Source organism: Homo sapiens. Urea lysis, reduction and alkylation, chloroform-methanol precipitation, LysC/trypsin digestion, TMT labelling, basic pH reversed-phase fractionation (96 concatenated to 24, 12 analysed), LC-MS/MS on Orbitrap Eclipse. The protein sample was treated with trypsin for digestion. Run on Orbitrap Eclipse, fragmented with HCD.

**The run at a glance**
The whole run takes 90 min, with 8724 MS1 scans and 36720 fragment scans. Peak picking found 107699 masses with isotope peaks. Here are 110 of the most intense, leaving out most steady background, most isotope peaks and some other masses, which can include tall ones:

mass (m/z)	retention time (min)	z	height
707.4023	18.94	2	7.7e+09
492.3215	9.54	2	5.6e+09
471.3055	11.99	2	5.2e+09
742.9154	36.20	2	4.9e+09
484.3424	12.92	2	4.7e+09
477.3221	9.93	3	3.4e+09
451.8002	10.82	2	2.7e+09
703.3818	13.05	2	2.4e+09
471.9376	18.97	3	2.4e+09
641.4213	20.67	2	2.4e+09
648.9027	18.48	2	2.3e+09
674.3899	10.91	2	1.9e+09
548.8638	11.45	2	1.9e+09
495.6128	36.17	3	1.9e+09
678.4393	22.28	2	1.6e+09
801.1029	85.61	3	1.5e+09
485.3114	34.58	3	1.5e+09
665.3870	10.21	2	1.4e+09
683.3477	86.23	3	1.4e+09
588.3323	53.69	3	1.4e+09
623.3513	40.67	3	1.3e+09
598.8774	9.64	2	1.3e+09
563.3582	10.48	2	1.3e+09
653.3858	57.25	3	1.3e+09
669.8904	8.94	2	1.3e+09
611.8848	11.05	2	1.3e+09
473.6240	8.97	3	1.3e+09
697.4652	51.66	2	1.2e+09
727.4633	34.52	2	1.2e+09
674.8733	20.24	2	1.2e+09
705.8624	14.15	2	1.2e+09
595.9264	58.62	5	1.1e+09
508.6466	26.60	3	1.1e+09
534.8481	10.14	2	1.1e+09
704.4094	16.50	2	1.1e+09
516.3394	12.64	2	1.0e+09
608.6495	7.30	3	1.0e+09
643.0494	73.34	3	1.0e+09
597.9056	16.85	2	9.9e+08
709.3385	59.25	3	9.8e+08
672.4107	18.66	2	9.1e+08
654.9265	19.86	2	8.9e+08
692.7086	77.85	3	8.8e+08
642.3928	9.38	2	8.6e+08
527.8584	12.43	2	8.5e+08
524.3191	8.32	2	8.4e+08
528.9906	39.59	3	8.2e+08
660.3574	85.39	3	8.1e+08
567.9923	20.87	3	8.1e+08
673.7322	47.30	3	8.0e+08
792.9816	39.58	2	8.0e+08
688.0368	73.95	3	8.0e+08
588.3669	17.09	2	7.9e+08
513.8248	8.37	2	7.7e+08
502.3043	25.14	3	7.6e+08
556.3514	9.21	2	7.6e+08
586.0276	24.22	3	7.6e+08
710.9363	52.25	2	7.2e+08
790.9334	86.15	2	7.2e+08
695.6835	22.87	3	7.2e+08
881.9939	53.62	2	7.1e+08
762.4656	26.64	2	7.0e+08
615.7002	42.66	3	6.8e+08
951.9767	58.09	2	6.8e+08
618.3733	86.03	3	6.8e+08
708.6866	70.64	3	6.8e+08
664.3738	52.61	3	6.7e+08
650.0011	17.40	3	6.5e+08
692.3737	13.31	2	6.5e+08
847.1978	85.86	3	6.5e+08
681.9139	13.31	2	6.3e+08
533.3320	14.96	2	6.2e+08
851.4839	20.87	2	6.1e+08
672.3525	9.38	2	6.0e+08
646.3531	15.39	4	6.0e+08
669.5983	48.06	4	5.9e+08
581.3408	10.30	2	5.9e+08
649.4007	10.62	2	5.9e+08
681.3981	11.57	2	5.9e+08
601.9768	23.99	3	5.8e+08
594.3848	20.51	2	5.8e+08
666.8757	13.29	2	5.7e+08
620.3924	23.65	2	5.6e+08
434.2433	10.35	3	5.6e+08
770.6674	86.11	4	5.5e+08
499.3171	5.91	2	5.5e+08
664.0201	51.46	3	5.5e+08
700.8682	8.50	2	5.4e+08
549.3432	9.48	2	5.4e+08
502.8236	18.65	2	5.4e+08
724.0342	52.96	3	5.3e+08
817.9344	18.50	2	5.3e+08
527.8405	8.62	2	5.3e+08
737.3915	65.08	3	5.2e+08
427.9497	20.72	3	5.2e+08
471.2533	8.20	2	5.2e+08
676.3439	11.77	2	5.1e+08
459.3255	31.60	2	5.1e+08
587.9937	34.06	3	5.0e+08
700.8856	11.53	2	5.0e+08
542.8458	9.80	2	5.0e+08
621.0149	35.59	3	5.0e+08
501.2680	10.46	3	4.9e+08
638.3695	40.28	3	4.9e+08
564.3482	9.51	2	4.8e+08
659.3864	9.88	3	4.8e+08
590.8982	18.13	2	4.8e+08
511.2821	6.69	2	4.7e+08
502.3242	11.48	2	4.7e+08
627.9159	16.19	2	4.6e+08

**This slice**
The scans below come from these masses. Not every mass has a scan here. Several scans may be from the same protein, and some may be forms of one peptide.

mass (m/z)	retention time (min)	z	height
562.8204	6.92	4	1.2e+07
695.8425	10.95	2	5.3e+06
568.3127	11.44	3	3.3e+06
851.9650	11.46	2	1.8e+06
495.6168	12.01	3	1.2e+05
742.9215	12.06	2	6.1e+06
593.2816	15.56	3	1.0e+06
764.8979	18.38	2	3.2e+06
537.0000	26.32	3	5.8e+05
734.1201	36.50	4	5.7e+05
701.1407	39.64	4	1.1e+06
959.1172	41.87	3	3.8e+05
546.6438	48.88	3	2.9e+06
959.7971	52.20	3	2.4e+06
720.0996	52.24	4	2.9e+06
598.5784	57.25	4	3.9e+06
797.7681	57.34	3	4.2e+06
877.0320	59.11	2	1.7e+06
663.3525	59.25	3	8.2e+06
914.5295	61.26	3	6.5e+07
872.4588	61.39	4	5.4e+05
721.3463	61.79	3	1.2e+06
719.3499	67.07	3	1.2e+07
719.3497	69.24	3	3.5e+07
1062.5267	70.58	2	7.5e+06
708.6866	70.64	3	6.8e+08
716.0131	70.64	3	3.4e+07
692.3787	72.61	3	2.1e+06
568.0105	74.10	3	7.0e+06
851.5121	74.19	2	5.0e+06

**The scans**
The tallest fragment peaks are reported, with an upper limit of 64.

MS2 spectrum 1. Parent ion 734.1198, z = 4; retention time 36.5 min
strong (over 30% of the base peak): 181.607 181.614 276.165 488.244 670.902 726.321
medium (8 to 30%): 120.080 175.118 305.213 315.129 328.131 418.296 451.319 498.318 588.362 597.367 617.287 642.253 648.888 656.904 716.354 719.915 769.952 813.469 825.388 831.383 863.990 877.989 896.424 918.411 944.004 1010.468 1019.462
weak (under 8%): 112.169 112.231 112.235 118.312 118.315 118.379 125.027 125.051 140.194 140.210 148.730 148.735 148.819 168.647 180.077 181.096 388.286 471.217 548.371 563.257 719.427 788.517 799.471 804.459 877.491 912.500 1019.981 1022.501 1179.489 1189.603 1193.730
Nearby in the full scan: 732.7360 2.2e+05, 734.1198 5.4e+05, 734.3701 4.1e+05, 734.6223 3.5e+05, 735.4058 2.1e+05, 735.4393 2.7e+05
Candidate: (+304.21)-LGPGRPLPTFPTSEC(+57.02)TSDVEPDTR
Est. probability: 0.99
Assigned peaks: 175.118 [y1+], 276.165 [y2+], 488.244 [y4+], 617.287 [y5+], 716.354 [y6+], 831.383 [y7+], 918.411 [y8+], 1019.462 [y9+], 1179.489 [y10+], 418.296 [b1+], 498.318 [b7++], 1193.730 [b9+], 597.367 [b9++], 670.902 [b10++], 719.427 [b11++], 769.952 [b12++], 813.469 [b13++], 877.989 [b14++], 471.217 [y4-NH3+], 588.362 [b9-H2O++], 804.459 [b13-H2O++], 120.080 [imm F], 305.213 [whole tag]

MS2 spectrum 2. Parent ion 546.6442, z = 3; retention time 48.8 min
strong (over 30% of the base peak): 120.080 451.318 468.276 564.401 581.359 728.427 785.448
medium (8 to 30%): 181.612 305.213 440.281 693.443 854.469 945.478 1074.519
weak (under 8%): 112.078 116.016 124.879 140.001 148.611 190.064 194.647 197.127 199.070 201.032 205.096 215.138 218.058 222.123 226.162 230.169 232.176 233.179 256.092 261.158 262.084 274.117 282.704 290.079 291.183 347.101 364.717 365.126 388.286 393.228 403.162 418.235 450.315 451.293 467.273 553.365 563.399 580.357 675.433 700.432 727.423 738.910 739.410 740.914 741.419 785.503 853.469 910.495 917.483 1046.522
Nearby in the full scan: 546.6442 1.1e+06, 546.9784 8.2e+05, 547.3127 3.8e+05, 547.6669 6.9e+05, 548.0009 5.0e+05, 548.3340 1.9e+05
Candidate: (+304.21)-YLFGC(+57.02)ELK(+304.21)
Est. probability: 0.99
Assigned peaks: 451.318 [y1+], 226.162 [y1++], 564.401 [y2+], 282.704 [y2++], 693.443 [y3+], 853.469 [y4+], 910.495 [y5+], 468.276 [b1+], 581.359 [b2+], 728.427 [b3+], 785.448 [b4+], 945.478 [b5+], 1074.519 [b6+], 675.433 [y3-H2O+], 418.235 [y4-H2O++], 440.281 [a1+], 553.365 [a2+], 700.432 [a3+], 917.483 [a5+], 1046.522 [a6+], 190.064 [internal GC(+57.02)-CO], 205.096 [internal FG], 218.058 [internal GC(+57.02)], 261.158 [internal LF], 262.084 [internal C(+57.02)E-CO], 290.079 [internal C(+57.02)E], 347.101 [internal GC(+57.02)E], 365.126 [internal FGC(+57.02)], 403.162 [internal C(+57.02)EL], 120.080 [imm F], 305.213 [whole tag]

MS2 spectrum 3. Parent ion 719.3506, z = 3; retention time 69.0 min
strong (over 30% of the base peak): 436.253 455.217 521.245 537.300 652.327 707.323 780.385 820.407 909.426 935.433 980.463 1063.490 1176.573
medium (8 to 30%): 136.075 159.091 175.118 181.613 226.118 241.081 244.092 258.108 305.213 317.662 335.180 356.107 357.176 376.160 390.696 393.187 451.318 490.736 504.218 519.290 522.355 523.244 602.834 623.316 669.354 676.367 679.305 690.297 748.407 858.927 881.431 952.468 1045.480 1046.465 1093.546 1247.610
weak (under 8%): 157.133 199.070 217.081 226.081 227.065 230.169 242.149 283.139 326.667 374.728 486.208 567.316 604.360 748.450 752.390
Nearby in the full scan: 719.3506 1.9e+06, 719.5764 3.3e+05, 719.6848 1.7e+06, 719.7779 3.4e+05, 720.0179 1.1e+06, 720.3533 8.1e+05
Candidate: (+304.21)-MTDQEAIQDLWQW(+31.99)R
Est. probability: 0.90
Assigned peaks: 175.118 [y1+], 393.187 [y2+], 521.245 [y3+], 707.323 [y4+], 820.407 [y5+], 935.433 [y6+], 1063.490 [y7+], 1176.573 [y8+], 1247.610 [y9+], 436.253 [b1+], 537.300 [b2+], 652.327 [b3+], 780.385 [b4+], 909.426 [b5+], 980.463 [b6+], 1093.546 [b7+], 376.160 [y2-NH3+], 504.218 [y3-NH3+], 690.297 [y4-NH3+], 1045.480 [y7-H2O+], 1046.465 [y7-NH3+], 523.244 [y7-H2O++], 519.290 [b2-H2O+], 752.390 [a4+], 881.431 [a5+], 952.468 [a6+], 199.070 [internal TD-H2O], 217.081 [internal TD], 242.149 [internal IQ], 244.092 [internal DQ], 258.108 [internal QE], 357.176 [internal IQD], 159.091 [imm W], 305.213 [whole tag]

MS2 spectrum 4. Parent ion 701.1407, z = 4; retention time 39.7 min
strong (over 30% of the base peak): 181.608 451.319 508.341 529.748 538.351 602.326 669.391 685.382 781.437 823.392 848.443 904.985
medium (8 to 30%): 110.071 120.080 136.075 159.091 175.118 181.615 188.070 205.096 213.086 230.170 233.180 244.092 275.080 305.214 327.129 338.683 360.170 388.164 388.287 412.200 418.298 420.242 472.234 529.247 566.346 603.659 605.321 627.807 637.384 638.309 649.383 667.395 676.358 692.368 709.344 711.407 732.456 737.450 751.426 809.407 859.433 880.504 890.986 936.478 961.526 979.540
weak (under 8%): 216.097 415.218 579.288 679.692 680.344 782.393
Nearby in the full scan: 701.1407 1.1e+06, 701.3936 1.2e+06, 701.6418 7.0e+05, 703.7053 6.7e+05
Candidate: C(+57.02)NILHADIK(+304.21)PDNILVNESK(+304.21)
Est. probability: 0.99
Assigned peaks: 451.319 [y1+], 538.351 [y2+], 667.395 [y3+], 781.437 [y4+], 880.504 [y5+], 275.080 [b2+], 388.164 [b3+], 638.309 [b5+], 709.344 [b6+], 685.382 [b9++], 848.443 [b12++], 904.985 [b13++], 603.659 [b13+++], 961.526 [b14++], 649.383 [y3-H2O+], 360.170 [a3+], 213.086 [internal PD], 216.097 [internal NE-CO], 244.092 [internal NE], 327.129 [internal PDN], 732.456 [internal ADIK(+304.21)], 110.071 [imm H], 305.214 [whole tag]

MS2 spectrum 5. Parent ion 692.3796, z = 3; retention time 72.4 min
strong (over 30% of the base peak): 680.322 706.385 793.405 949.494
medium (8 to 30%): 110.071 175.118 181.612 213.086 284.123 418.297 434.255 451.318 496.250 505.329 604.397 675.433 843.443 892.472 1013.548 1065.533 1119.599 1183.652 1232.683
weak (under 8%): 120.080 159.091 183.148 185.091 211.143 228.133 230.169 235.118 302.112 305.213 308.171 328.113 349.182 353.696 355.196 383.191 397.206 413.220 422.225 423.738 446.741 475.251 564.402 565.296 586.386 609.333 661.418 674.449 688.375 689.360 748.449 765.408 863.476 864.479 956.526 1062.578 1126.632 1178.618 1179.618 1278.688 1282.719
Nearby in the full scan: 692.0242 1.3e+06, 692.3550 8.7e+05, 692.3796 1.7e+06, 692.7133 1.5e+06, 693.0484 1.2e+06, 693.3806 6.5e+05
Candidate: (+304.21)-EMDLVGLGLHPLFSSR
Est. probability: 0.99
Assigned peaks: 175.118 [y1+], 349.182 [y3+], 496.250 [y4+], 609.333 [y5+], 706.385 [y6+], 353.696 [y6++], 843.443 [y7+], 422.225 [y7++], 956.526 [y8+], 1013.548 [y9+], 1126.632 [y10+], 1183.652 [y11+], 1282.719 [y12+], 434.255 [b1+], 565.296 [b2+], 680.322 [b3+], 793.405 [b4+], 892.472 [b5+], 949.494 [b6+], 1062.578 [b7+], 1119.599 [b8+], 1232.683 [b9+], 688.375 [y6-H2O+], 689.360 [y6-NH3+], 413.220 [y7-H2O++], 765.408 [a4+], 864.479 [a5+], 183.148 [internal PL-CO], 211.143 [internal PL], 228.133 [internal GLG], 235.118 [internal HP], 308.171 [internal GLH], 110.071 [imm H], 120.080 [imm F], 305.213 [whole tag]

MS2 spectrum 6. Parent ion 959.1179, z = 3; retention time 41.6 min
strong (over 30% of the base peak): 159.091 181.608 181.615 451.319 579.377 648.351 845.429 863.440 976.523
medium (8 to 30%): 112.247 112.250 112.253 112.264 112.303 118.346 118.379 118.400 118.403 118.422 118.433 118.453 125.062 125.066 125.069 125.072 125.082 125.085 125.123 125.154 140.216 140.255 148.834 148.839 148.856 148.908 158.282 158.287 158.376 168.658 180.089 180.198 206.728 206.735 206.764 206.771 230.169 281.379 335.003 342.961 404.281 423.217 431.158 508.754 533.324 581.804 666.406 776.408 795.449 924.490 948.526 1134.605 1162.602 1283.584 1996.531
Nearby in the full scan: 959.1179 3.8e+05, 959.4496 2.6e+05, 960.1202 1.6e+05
Candidate: (+304.21)-VEDQSIWPSMDDDEEESGAK(+304.21)
Est. probability: 0.99
Assigned peaks: 451.319 [y1+], 579.377 [y3+], 666.406 [y4+], 795.449 [y5+], 924.490 [y6+], 1283.584 [y9+], 404.281 [b1+], 533.324 [b2+], 648.351 [b3+], 776.408 [b4+], 863.440 [b5+], 976.523 [b6+], 1162.602 [b7+], 845.429 [b5-H2O+], 948.526 [a6+], 1134.605 [a7+], 431.158 [internal PSMD], 159.091 [imm W]

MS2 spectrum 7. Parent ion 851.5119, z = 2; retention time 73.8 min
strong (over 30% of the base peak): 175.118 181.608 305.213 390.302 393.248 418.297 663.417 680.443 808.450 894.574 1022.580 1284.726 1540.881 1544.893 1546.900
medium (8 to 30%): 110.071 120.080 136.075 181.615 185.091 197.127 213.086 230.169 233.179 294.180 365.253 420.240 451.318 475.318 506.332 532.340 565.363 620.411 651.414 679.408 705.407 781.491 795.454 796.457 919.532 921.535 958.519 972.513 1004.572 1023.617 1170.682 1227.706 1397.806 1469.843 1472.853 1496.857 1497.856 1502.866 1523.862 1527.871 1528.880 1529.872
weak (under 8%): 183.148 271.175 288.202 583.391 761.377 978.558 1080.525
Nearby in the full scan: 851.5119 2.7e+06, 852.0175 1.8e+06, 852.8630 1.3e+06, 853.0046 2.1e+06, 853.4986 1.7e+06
Candidate: (+304.21)-LGGFEITPPVVLR
Est. probability: 0.99
Assigned peaks: 175.118 [y1+], 288.202 [y2+], 583.391 [y5+], 680.443 [y6+], 781.491 [y7+], 894.574 [y8+], 1023.617 [y9+], 1170.682 [y10+], 1227.706 [y11+], 1284.726 [y12+], 418.297 [b1+], 475.318 [b2+], 532.340 [b3+], 679.408 [b4+], 808.450 [b5+], 921.535 [b6+], 1022.580 [b7+], 271.175 [y2-NH3+], 663.417 [y6-NH3+], 1004.572 [b7-H2O+], 390.302 [a1+], 651.414 [a4+], 197.127 [internal PV], 294.180 [internal PPV], 393.248 [internal PPVV], 506.332 [internal PPVVL], 120.080 [imm F], 305.213 [whole tag]

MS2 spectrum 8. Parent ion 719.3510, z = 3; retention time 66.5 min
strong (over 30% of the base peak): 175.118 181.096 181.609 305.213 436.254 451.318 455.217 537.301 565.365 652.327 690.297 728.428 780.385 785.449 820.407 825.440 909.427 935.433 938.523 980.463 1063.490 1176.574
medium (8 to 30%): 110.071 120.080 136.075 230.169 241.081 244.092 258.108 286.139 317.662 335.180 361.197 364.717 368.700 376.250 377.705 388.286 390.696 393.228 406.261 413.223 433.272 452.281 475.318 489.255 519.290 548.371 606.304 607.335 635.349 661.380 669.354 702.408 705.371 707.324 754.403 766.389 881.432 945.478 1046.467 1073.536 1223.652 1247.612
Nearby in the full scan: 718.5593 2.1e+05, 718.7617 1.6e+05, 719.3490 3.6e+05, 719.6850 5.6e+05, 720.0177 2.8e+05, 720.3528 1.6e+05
Same precursor as scan 3, but 2 min earlier. A modification may sit on another residue here, which would move the fragments between the two sites. Shared peaks include that scan's b6+, y1+, y4+, y5+, y6+, y7+, y8+ and y9+.
Candidate: (+304.21)-MTDQEAIQDLW(+31.99)QWR
Est. probability: 0.90
Assigned peaks: 175.118 [y1+], 361.197 [y2+], 489.255 [y3+], 707.324 [y4+], 820.407 [y5+], 935.433 [y6+], 1063.490 [y7+], 1176.574 [y8+], 1247.612 [y9+], 436.254 [b1+], 537.301 [b2+], 652.327 [b3+], 780.385 [b4+], 909.427 [b5+], 980.463 [b6+], 690.297 [y4-NH3+], 1046.467 [y7-NH3+], 519.290 [b2-H2O+], 881.432 [a5+], 244.092 [internal DQ], 258.108 [internal QE], 305.213 [whole tag]

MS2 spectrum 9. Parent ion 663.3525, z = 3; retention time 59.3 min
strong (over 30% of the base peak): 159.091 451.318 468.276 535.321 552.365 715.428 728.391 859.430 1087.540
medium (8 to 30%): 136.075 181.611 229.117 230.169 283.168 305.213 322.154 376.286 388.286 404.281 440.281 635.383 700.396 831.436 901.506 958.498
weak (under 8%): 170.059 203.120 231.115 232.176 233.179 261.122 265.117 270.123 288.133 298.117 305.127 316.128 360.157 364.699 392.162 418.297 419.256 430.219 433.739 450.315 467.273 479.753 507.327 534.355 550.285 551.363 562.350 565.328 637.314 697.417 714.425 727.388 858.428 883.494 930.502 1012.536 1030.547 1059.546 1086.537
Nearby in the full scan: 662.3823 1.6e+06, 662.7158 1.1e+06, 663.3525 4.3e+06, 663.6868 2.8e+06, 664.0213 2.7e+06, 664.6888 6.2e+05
Candidate: (+304.21)-YPYMVEWYTK(+304.21)
Est. probability: 0.99
Assigned peaks: 451.318 [y1+], 552.365 [y2+], 715.428 [y3+], 901.506 [y4+], 1030.547 [y5+], 468.276 [b1+], 565.328 [b2+], 728.391 [b3+], 859.430 [b4+], 958.498 [b5+], 1087.540 [b6+], 534.355 [y2-H2O+], 697.417 [y3-H2O+], 883.494 [y4-H2O+], 1012.536 [y5-H2O+], 440.281 [a1+], 700.396 [a3+], 831.436 [a4+], 930.502 [a5+], 1059.546 [a6+], 203.120 [internal MV-CO], 229.117 [internal VE], 231.115 [internal MV], 261.122 [internal PY], 265.117 [internal YT], 288.133 [internal EW-CO], 298.117 [internal EW-H2O], 316.128 [internal EW], 360.157 [internal MVE], 392.162 [internal PYM], 136.075 [imm Y], 159.091 [imm W], 305.213 [whole tag]

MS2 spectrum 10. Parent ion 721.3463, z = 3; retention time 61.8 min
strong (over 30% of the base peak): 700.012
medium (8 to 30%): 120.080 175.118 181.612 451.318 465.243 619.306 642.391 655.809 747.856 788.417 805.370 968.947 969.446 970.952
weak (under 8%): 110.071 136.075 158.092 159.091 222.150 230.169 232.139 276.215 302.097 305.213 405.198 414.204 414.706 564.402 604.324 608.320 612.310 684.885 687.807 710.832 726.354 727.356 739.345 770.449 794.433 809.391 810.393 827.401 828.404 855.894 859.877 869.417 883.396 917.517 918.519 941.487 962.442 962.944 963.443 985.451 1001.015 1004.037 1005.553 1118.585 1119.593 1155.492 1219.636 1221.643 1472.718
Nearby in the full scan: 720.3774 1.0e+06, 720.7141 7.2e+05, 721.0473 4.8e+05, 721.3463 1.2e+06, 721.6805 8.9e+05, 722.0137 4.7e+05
Candidate: (+304.21)-M(+15.99)TDQEAIQDLWQWR plus a sodium ion in place of a proton (+21.982 Da), site not determined
Est. probability: 0.35
Assigned peaks: 175.118 [y1+], 788.417 [y5+], 608.320 [y9++], 747.856 [y11++], 805.370 [y12++], 855.894 [y13++], 158.092 [y1-NH3+], 739.345 [y11-NH3++], 604.324 [b3-CH4SO+], 700.012 [prec-CH4SO+++], 159.091 [imm W], 305.213 [whole tag]

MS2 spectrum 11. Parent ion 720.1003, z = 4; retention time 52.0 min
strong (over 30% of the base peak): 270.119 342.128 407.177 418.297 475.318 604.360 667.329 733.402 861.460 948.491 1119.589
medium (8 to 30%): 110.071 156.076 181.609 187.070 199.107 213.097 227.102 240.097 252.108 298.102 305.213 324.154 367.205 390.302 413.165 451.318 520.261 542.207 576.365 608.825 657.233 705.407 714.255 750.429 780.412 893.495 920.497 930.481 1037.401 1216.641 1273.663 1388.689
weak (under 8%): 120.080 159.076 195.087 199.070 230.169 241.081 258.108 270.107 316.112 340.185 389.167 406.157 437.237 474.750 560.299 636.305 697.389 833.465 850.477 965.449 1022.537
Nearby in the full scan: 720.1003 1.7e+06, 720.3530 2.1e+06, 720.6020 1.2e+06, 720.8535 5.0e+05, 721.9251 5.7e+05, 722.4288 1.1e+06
Candidate: (+304.21)-IGEEQSPEDAEDGPPELLFIHGGH
Est. probability: 0.99
Assigned peaks: 156.076 [y1+], 213.097 [y2+], 270.119 [y3+], 407.177 [y4+], 520.261 [y5+], 667.329 [y6+], 780.412 [y7+], 893.495 [y8+], 1022.537 [y9+], 1119.589 [y10+], 560.299 [y10++], 1216.641 [y11+], 608.825 [y11++], 1273.663 [y12+], 1388.689 [y13+], 965.449 [y18++], 418.297 [b1+], 475.318 [b2+], 604.360 [b3+], 733.402 [b4+], 861.460 [b5+], 948.491 [b6+], 195.087 [y2-H2O+], 252.108 [y3-H2O+], 389.167 [y4-H2O+], 930.481 [b6-H2O+], 390.302 [a1+], 576.365 [a3+], 705.407 [a4+], 833.465 [a5+], 920.497 [a6+], 159.076 [internal GE-CO], 187.070 [internal GE], 199.107 [internal PE-CO], 227.102 [internal PE], 240.097 [internal EQ-H2O], 258.108 [internal EQ], 270.107 [internal DGP], 298.102 [internal GEE-H2O], 316.112 [internal GEE], 324.154 [internal PPE], 340.185 [internal PEL], 342.128 [internal PED], 413.165 [internal PEDA], 437.237 [internal PPEL], 542.207 [internal PEDAE], 657.233 [internal PEDAED], 697.389 [internal PPELLF], 110.071 [imm H], 120.080 [imm F], 305.213 [whole tag]

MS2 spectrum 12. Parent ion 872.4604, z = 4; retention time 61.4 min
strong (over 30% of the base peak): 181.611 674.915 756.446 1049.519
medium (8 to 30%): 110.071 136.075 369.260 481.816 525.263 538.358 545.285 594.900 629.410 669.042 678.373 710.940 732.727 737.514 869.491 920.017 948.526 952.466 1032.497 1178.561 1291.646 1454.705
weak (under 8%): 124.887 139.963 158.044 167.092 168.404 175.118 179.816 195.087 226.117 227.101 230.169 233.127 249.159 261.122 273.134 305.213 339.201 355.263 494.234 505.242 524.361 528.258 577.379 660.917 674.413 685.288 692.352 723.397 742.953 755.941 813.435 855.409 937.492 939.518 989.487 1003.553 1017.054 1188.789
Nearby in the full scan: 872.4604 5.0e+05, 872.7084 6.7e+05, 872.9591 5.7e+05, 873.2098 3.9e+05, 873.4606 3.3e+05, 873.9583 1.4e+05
Candidate: (+304.21)-K(+304.21)PQIIC(+57.02)YPETGHYIEPPYFPLC(+57.02)R
Est. probability: 0.99
Assigned peaks: 175.118 [y1+], 545.285 [y4+], 692.352 [y5+], 855.409 [y6+], 952.466 [y7+], 1049.519 [y8+], 525.263 [y8++], 1178.561 [y9+], 1291.646 [y10+], 1454.705 [y11+], 737.514 [b1+], 369.260 [b1++], 481.816 [b3++], 538.358 [b4++], 1188.789 [b5+], 594.900 [b5++], 674.915 [b6++], 756.446 [b7++], 869.491 [b9++], 920.017 [b10++], 948.526 [b11++], 1017.054 [b12++], 678.373 [b12+++], 732.727 [b13+++], 813.435 [b15+++], 528.258 [y4-NH3+], 1032.497 [y8-NH3+], 939.518 [b11-H2O++], 167.092 [internal GH-CO], 195.087 [internal GH], 226.117 [internal PQ], 227.101 [internal PE], 233.127 [internal YP-CO], 261.122 [internal YP], 339.201 [internal PQI], 505.242 [internal PPYF], 685.288 [internal PETGHY], 110.071 [imm H], 136.075 [imm Y], 305.213 [whole tag]

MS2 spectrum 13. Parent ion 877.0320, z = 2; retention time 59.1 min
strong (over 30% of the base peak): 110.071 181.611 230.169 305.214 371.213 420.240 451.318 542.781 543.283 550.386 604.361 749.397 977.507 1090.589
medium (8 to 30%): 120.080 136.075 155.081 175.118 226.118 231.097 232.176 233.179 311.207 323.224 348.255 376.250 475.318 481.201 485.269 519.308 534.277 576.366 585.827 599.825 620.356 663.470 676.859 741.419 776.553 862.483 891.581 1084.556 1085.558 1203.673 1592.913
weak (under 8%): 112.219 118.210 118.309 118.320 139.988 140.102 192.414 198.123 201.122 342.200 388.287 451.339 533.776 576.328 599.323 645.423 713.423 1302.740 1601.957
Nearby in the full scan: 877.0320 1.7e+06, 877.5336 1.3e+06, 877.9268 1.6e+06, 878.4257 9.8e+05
Candidate: (+304.21)-DVTEIDILVK(+304.21)
Est. probability: 0.99
Assigned peaks: 451.318 [y1+], 550.386 [y2+], 663.470 [y3+], 776.553 [y4+], 891.581 [y5+], 420.240 [b1+], 519.308 [b2+], 620.356 [b3+], 749.397 [b4+], 862.483 [b5+], 977.507 [b6+], 1090.589 [b7+], 1203.673 [b8+], 1302.740 [b9+], 342.200 [internal IDI], 305.214 [whole tag]

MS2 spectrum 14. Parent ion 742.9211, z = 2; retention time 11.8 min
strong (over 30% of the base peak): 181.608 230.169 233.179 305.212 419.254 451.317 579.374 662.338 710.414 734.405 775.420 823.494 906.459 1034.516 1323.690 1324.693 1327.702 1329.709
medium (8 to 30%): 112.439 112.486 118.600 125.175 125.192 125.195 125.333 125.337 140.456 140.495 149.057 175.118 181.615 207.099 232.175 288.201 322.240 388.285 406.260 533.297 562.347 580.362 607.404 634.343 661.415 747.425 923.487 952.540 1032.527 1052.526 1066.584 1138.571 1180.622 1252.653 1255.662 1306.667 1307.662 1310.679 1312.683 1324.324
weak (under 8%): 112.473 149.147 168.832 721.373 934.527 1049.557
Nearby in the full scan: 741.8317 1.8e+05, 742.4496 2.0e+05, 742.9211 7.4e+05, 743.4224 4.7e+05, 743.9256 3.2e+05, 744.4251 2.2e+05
Candidate: (+304.21)-NNELMQK(+304.21)
Est. probability: 0.99
Assigned peaks: 451.317 [y1+], 579.374 [y2+], 710.414 [y3+], 823.494 [y4+], 952.540 [y5+], 1066.584 [y6+], 419.254 [b1+], 533.297 [b2+], 662.338 [b3+], 775.420 [b4+], 906.459 [b5+], 1034.516 [b6+], 562.347 [y2-NH3+], 934.527 [y5-H2O+], 1049.557 [y6-NH3+], 634.343 [a3+], 747.425 [a4+], 734.405 [prec-NH3++], 305.212 [whole tag]

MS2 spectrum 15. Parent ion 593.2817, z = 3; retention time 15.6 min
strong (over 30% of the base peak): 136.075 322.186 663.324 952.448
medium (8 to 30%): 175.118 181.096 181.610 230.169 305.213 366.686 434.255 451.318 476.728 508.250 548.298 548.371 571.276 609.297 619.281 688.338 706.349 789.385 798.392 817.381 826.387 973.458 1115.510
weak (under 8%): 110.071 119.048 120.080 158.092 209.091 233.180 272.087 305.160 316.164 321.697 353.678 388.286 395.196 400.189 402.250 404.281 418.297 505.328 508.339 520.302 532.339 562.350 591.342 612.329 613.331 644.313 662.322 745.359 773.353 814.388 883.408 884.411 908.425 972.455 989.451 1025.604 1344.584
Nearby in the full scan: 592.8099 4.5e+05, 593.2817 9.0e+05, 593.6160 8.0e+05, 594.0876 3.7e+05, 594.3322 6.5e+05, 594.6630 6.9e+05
Candidate: (+304.21)-ENDYYT(-18.01)PTGEFR
Est. probability: 0.90
Assigned peaks: 175.118 [y1+], 322.186 [y2+], 508.250 [y4+], 609.297 [y5+], 706.349 [y6+], 353.678 [y6++], 789.385 [y7+], 395.196 [y7++], 952.448 [y8+], 476.728 [y8++], 1115.510 [y9+], 1344.584 [y11+], 434.255 [b1+], 548.298 [b2+], 663.324 [b3+], 826.387 [b4+], 989.451 [b5+], 158.092 [y1-NH3+], 305.160 [y2-NH3+], 688.338 [y6-H2O+], 520.302 [a2+], 798.392 [a4+], 181.096 [internal T(-18.01)P], 120.080 [imm F], 136.075 [imm Y], 305.213 [whole tag]

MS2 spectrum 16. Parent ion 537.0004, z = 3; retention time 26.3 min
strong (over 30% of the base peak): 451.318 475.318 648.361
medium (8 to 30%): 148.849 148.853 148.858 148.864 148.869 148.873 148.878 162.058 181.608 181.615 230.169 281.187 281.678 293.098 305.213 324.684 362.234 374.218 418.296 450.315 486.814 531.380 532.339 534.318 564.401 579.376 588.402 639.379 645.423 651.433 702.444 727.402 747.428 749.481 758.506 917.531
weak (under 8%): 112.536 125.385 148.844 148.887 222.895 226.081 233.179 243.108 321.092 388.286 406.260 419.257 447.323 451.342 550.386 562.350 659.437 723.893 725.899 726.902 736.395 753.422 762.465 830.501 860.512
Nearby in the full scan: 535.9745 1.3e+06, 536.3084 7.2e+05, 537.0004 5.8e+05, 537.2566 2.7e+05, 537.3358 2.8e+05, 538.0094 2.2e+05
Candidate: (+304.21)-TQNVLGLQK(+304.21)
Est. probability: 0.99
Assigned peaks: 451.318 [y1+], 579.376 [y2+], 749.481 [y4+], 406.260 [b1+], 534.318 [b2+], 648.361 [b3+], 747.428 [b4+], 860.512 [b5+], 917.531 [b6+], 562.350 [y2-NH3+], 281.678 [y2-NH3++], 305.213 [whole tag]

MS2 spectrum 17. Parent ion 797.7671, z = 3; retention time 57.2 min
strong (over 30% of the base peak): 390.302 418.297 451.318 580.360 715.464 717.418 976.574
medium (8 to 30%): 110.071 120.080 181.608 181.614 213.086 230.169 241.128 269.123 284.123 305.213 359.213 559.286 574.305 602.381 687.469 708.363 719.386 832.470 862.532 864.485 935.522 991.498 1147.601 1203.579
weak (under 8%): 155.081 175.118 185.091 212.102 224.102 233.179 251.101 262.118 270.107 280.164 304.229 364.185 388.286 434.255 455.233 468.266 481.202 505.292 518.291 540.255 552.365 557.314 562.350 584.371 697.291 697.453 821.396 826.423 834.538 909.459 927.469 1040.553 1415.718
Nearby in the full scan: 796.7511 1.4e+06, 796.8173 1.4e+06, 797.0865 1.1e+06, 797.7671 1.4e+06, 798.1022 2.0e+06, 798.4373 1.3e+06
Candidate: (+304.21)-LPSLFNPGNPDAFHEK(+304.21)
Est. probability: 0.99
Assigned peaks: 451.318 [y1+], 580.360 [y2+], 717.418 [y3+], 359.213 [y3++], 864.485 [y4+], 935.522 [y5+], 468.266 [y5++], 1147.601 [y7+], 574.305 [y7++], 1415.718 [y10+], 708.363 [y10++], 418.297 [b1+], 602.381 [b3+], 715.464 [b4+], 862.532 [b5+], 976.574 [b6+], 562.350 [y2-H2O+], 584.371 [b3-H2O+], 697.453 [b4-H2O+], 390.302 [a1+], 687.469 [a4+], 834.538 [a5+], 155.081 [internal PG], 185.091 [internal PS], 212.102 [internal NP], 213.086 [internal PD], 262.118 [internal FN], 269.123 [internal NPG], 284.123 [internal PDA], 481.202 [internal PGNPD], 559.286 [internal PSLFN], 697.291 [internal PDAFHE], 110.071 [imm H], 120.080 [imm F], 305.213 [whole tag]

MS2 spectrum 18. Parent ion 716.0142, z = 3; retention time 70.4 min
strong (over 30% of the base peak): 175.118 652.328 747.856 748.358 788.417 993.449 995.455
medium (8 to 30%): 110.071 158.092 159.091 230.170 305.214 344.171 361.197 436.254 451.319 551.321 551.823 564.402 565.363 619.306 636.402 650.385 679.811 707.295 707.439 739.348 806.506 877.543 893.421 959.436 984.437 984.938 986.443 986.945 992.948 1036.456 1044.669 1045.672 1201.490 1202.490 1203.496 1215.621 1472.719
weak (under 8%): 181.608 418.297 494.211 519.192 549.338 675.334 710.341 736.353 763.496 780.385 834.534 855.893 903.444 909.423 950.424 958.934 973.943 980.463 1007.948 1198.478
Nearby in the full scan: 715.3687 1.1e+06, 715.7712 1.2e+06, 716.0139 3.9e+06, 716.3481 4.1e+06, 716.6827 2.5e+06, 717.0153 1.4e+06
Against scan 3, the neutral mass is about 10.01 Da lighter. The peaks in common include that scan's b1+, b3+, b4+, b5+, b6+ and y1+.
Candidate: (+304.21)-MTDQEAIQDLWQWR with a sodium ion in place of a proton (+21.982 Da); the site is not settled
Est. probability: 0.90
Assigned peaks: 175.118 [y1+], 361.197 [y2+], 675.334 [y4+], 788.417 [y5+], 619.306 [y9++], 747.856 [y11++], 855.893 [y13++], 436.254 [b1+], 652.328 [b3+], 780.385 [b4+], 909.423 [b5+], 980.463 [b6+], 158.092 [y1-NH3+], 344.171 [y2-NH3+], 1036.456 [y7-NH3+], 739.348 [y11-NH3++], 710.341 [prec-NH3+++], 159.091 [imm W], 305.214 [whole tag], 748.358 [y11++ 13C]

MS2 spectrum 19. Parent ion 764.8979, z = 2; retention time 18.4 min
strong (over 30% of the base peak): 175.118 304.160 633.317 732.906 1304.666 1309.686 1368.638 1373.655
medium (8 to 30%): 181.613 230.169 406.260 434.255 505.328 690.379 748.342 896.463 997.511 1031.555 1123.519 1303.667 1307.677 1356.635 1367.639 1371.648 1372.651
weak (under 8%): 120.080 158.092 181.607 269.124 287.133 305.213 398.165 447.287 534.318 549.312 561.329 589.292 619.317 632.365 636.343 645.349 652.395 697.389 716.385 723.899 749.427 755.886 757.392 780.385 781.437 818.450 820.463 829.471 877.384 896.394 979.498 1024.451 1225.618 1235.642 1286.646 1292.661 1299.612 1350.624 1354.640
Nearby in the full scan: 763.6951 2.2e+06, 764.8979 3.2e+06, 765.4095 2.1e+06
Candidate: (+304.21)-TVFEDTVEER
Est. probability: 0.90
Assigned peaks: 175.118 [y1+], 304.160 [y2+], 633.317 [y5+], 748.342 [y6+], 877.384 [y7+], 1024.451 [y8+], 1123.519 [y9+], 406.260 [b1+], 505.328 [b2+], 652.395 [b3+], 781.437 [b4+], 896.463 [b5+], 997.511 [b6+], 1225.618 [b8+], 158.092 [y1-NH3+], 287.133 [y2-NH3+], 979.498 [b6-H2O+], 755.886 [prec-H2O++], 120.080 [imm F], 305.213 [whole tag]
Likely also present: (+304.21)-EQM(+15.99)AISGGFIR, 2+, precursor 764.91. Ions: 549.312 [y5+], 636.343 [y6+], 749.427 [y7+], 780.385 [b4+], 820.463 [y8+]

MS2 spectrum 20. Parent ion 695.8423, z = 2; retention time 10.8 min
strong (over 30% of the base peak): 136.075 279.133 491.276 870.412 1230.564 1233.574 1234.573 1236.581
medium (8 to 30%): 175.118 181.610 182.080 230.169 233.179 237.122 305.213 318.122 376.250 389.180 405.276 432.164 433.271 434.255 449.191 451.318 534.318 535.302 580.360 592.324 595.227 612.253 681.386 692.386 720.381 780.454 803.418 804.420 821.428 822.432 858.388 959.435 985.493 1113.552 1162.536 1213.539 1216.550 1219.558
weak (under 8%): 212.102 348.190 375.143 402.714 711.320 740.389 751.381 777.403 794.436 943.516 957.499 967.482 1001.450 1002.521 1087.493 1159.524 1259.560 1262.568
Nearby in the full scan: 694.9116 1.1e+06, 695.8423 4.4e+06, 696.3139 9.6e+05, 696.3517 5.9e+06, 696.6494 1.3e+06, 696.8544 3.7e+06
Candidate: (+304.21)-ADTQTYQPY
Est. probability: 0.99
Assigned peaks: 182.080 [y1+], 279.133 [y2+], 376.250 [b1+], 491.276 [b2+], 592.324 [b3+], 720.381 [b4+], 821.428 [b5+], 389.180 [y3-H2O+], 803.418 [b5-H2O+], 692.386 [a4+], 136.075 [imm Y], 305.213 [whole tag], 804.420 [b5-H2O+ 13C]

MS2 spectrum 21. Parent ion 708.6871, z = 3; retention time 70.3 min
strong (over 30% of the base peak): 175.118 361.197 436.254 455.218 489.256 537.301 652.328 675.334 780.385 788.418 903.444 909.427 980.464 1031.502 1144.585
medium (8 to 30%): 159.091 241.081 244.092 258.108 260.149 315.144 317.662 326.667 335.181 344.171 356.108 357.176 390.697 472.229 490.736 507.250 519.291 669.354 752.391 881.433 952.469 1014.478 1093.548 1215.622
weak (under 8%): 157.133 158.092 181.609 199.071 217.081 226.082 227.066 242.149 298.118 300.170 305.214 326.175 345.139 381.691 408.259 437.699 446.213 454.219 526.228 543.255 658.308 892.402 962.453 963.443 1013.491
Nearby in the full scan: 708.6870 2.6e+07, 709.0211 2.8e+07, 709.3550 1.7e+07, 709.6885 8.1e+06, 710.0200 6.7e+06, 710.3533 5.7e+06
Compared with scan 18, the neutral mass is about 21.98 Da lighter. Recurring here: scan 18's b3+, b4+, b5+, b6+, y1+, y2+, y4+ and y5+.
Candidate: (+304.21)-MTDQEAIQDLWQWR
Est. probability: 0.99
Assigned peaks: 175.118 [y1+], 361.197 [y2+], 489.256 [y3+], 675.334 [y4+], 788.418 [y5+], 903.444 [y6+], 1031.502 [y7+], 1144.585 [y8+], 1215.622 [y9+], 436.254 [b1+], 537.301 [b2+], 652.328 [b3+], 780.385 [b4+], 909.427 [b5+], 980.464 [b6+], 1093.548 [b7+], 158.092 [y1-NH3+], 344.171 [y2-NH3+], 472.229 [y3-NH3+], 658.308 [y4-NH3+], 1013.491 [y7-H2O+], 1014.478 [y7-NH3+], 507.250 [y7-H2O++], 519.291 [b2-H2O+], 892.402 [b5-NH3+], 962.453 [b6-H2O+], 963.443 [b6-NH3+], 408.259 [a1+], 752.391 [a4+], 881.433 [a5+], 952.469 [a6+], 199.071 [internal TD-H2O], 217.081 [internal TD], 242.149 [internal IQ], 244.092 [internal DQ], 258.108 [internal QE], 300.170 [internal LW], 315.144 [internal WQ], 345.139 [internal TDQ], 357.176 [internal IQD], 543.255 [internal QDLW], 159.091 [imm W], 305.214 [whole tag]

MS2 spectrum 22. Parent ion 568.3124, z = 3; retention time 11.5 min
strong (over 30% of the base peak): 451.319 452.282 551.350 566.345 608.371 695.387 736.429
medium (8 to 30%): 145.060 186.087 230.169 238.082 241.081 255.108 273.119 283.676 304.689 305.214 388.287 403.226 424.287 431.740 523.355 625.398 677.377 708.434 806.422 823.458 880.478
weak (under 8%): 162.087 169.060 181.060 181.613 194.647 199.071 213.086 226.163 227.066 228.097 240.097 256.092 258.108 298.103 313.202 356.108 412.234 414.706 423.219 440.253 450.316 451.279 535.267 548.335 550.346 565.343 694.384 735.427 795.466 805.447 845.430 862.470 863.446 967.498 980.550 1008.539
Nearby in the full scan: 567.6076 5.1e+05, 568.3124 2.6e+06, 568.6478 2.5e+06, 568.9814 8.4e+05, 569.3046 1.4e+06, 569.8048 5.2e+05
Candidate: (+304.21)-FVGQSGQEDK(+304.21)
Est. probability: 0.99
Assigned peaks: 451.319 [y1+], 226.163 [y1++], 566.345 [y2+], 283.676 [y2++], 695.387 [y3+], 967.498 [y6+], 452.282 [b1+], 551.350 [b2+], 608.371 [b3+], 736.429 [b4+], 823.458 [b5+], 880.478 [b6+], 1008.539 [b7+], 548.335 [y2-H2O+], 677.377 [y3-H2O+], 805.447 [b5-H2O+], 862.470 [b6-H2O+], 424.287 [a1+], 523.355 [a2+], 708.434 [a4+], 795.466 [a5+], 980.550 [a7+], 145.060 [internal SG], 186.087 [internal GQ], 240.097 [internal QE-H2O], 255.108 [internal GQS-H2O], 258.108 [internal QE], 273.119 [internal GQS], 305.214 [whole tag]

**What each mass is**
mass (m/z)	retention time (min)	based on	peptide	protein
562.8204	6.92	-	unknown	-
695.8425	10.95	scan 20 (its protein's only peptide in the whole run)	(+304.21)-ADTQTYQPY	ERH (rests on one peptide)
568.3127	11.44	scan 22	(+304.21)-FVGQSGQEDK(+304.21)	DDX54
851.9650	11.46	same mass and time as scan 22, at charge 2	(+304.21)-FVGQSGQEDK(+304.21)	DDX54
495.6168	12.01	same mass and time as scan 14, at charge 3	(+304.21)-NNELMQK(+304.21)	PRP4K
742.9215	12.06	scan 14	(+304.21)-NNELMQK(+304.21)	PRP4K
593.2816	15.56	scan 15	(+304.21)-ENDYYT(-18.01)PTGEFR	STT3A
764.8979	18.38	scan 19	(+304.21)-TVFEDTVEER	a variant or close relative of RBBP4
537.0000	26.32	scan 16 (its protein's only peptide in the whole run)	(+304.21)-TQNVLGLQK(+304.21)	SGO2 (rests on one peptide)
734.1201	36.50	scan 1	(+304.21)-LGPGRPLPTFPTSEC(+57.02)TSDVEPDTR	DDX54
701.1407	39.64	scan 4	C(+57.02)NILHADIK(+304.21)PDNILVNESK(+304.21)	PRP4K
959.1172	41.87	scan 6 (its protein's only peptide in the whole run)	(+304.21)-VEDQSIWPSMDDDEEESGAK(+304.21)	TMEM115 (rests on one peptide)
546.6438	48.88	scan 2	(+304.21)-YLFGC(+57.02)ELK(+304.21)	NPM1
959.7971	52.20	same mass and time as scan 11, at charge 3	(+304.21)-IGEEQSPEDAEDGPPELLFIHGGH	RBBP4
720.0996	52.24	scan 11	(+304.21)-IGEEQSPEDAEDGPPELLFIHGGH	RBBP4
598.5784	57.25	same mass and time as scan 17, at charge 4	(+304.21)-LPSLFNPGNPDAFHEK(+304.21)	COG2
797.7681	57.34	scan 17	(+304.21)-LPSLFNPGNPDAFHEK(+304.21)	COG2
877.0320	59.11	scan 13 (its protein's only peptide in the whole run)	(+304.21)-DVTEIDILVK(+304.21)	GINM1 (rests on one peptide)
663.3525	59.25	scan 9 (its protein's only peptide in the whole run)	(+304.21)-YPYMVEWYTK(+304.21)	NT5C3A (rests on one peptide)
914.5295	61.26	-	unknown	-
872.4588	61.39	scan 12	(+304.21)-K(+304.21)PQIIC(+57.02)YPETGHYIEPPYFPLC(+57.02)R	ACOT1 (or a close relative)
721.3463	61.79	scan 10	(+304.21)-M(+15.99)TDQEAIQDLWQWR, carrying a sodium ion in place of a proton (+21.982 Da) at an undetermined site (only a guess)	NPM1, if the peptide is right
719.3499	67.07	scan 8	(+304.21)-MTDQEAIQDLW(+31.99)QWR	NPM1
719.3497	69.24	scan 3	(+304.21)-MTDQEAIQDLWQW(+31.99)R	NPM1
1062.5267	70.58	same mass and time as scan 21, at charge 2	(+304.21)-MTDQEAIQDLWQWR	NPM1
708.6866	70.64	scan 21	(+304.21)-MTDQEAIQDLWQWR	NPM1
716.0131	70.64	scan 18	(+304.21)-MTDQEAIQDLWQWR plus a sodium ion in place of a proton (+21.982 Da), site not determined	NPM1
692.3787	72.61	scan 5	(+304.21)-EMDLVGLGLHPLFSSR	DDX54
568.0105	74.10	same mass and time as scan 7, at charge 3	(+304.21)-LGGFEITPPVVLR	NPM1
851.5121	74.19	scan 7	(+304.21)-LGGFEITPPVVLR	NPM1

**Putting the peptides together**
- Scans 1, 5 and 22: 3 peptides of ATP-dependent RNA helicase DDX54 (DDX54, Q8TDD1). These scans cover residues 59-82, 536-551 and 739-748 of its 881 residues.
- Scans 2, 3, 7, 8, 18 and 21: 3 peptides of Nucleophosmin (NPM1, P06748). These scans cover residues 17-24, 89-101 and 278-291 of its 294 residues. Scan 10 may belong here too.
- Scans 4 and 14: 2 peptides of Serine/threonine-protein kinase PRP4 homolog (PRP4K, Q13523). These scans cover residues 721-727 and 809-827 of its 1007 residues.
- Scans 11 and 19: 2 peptides of Histone-binding protein RBBP4 (RBBP4, Q09028) or of its close relatives.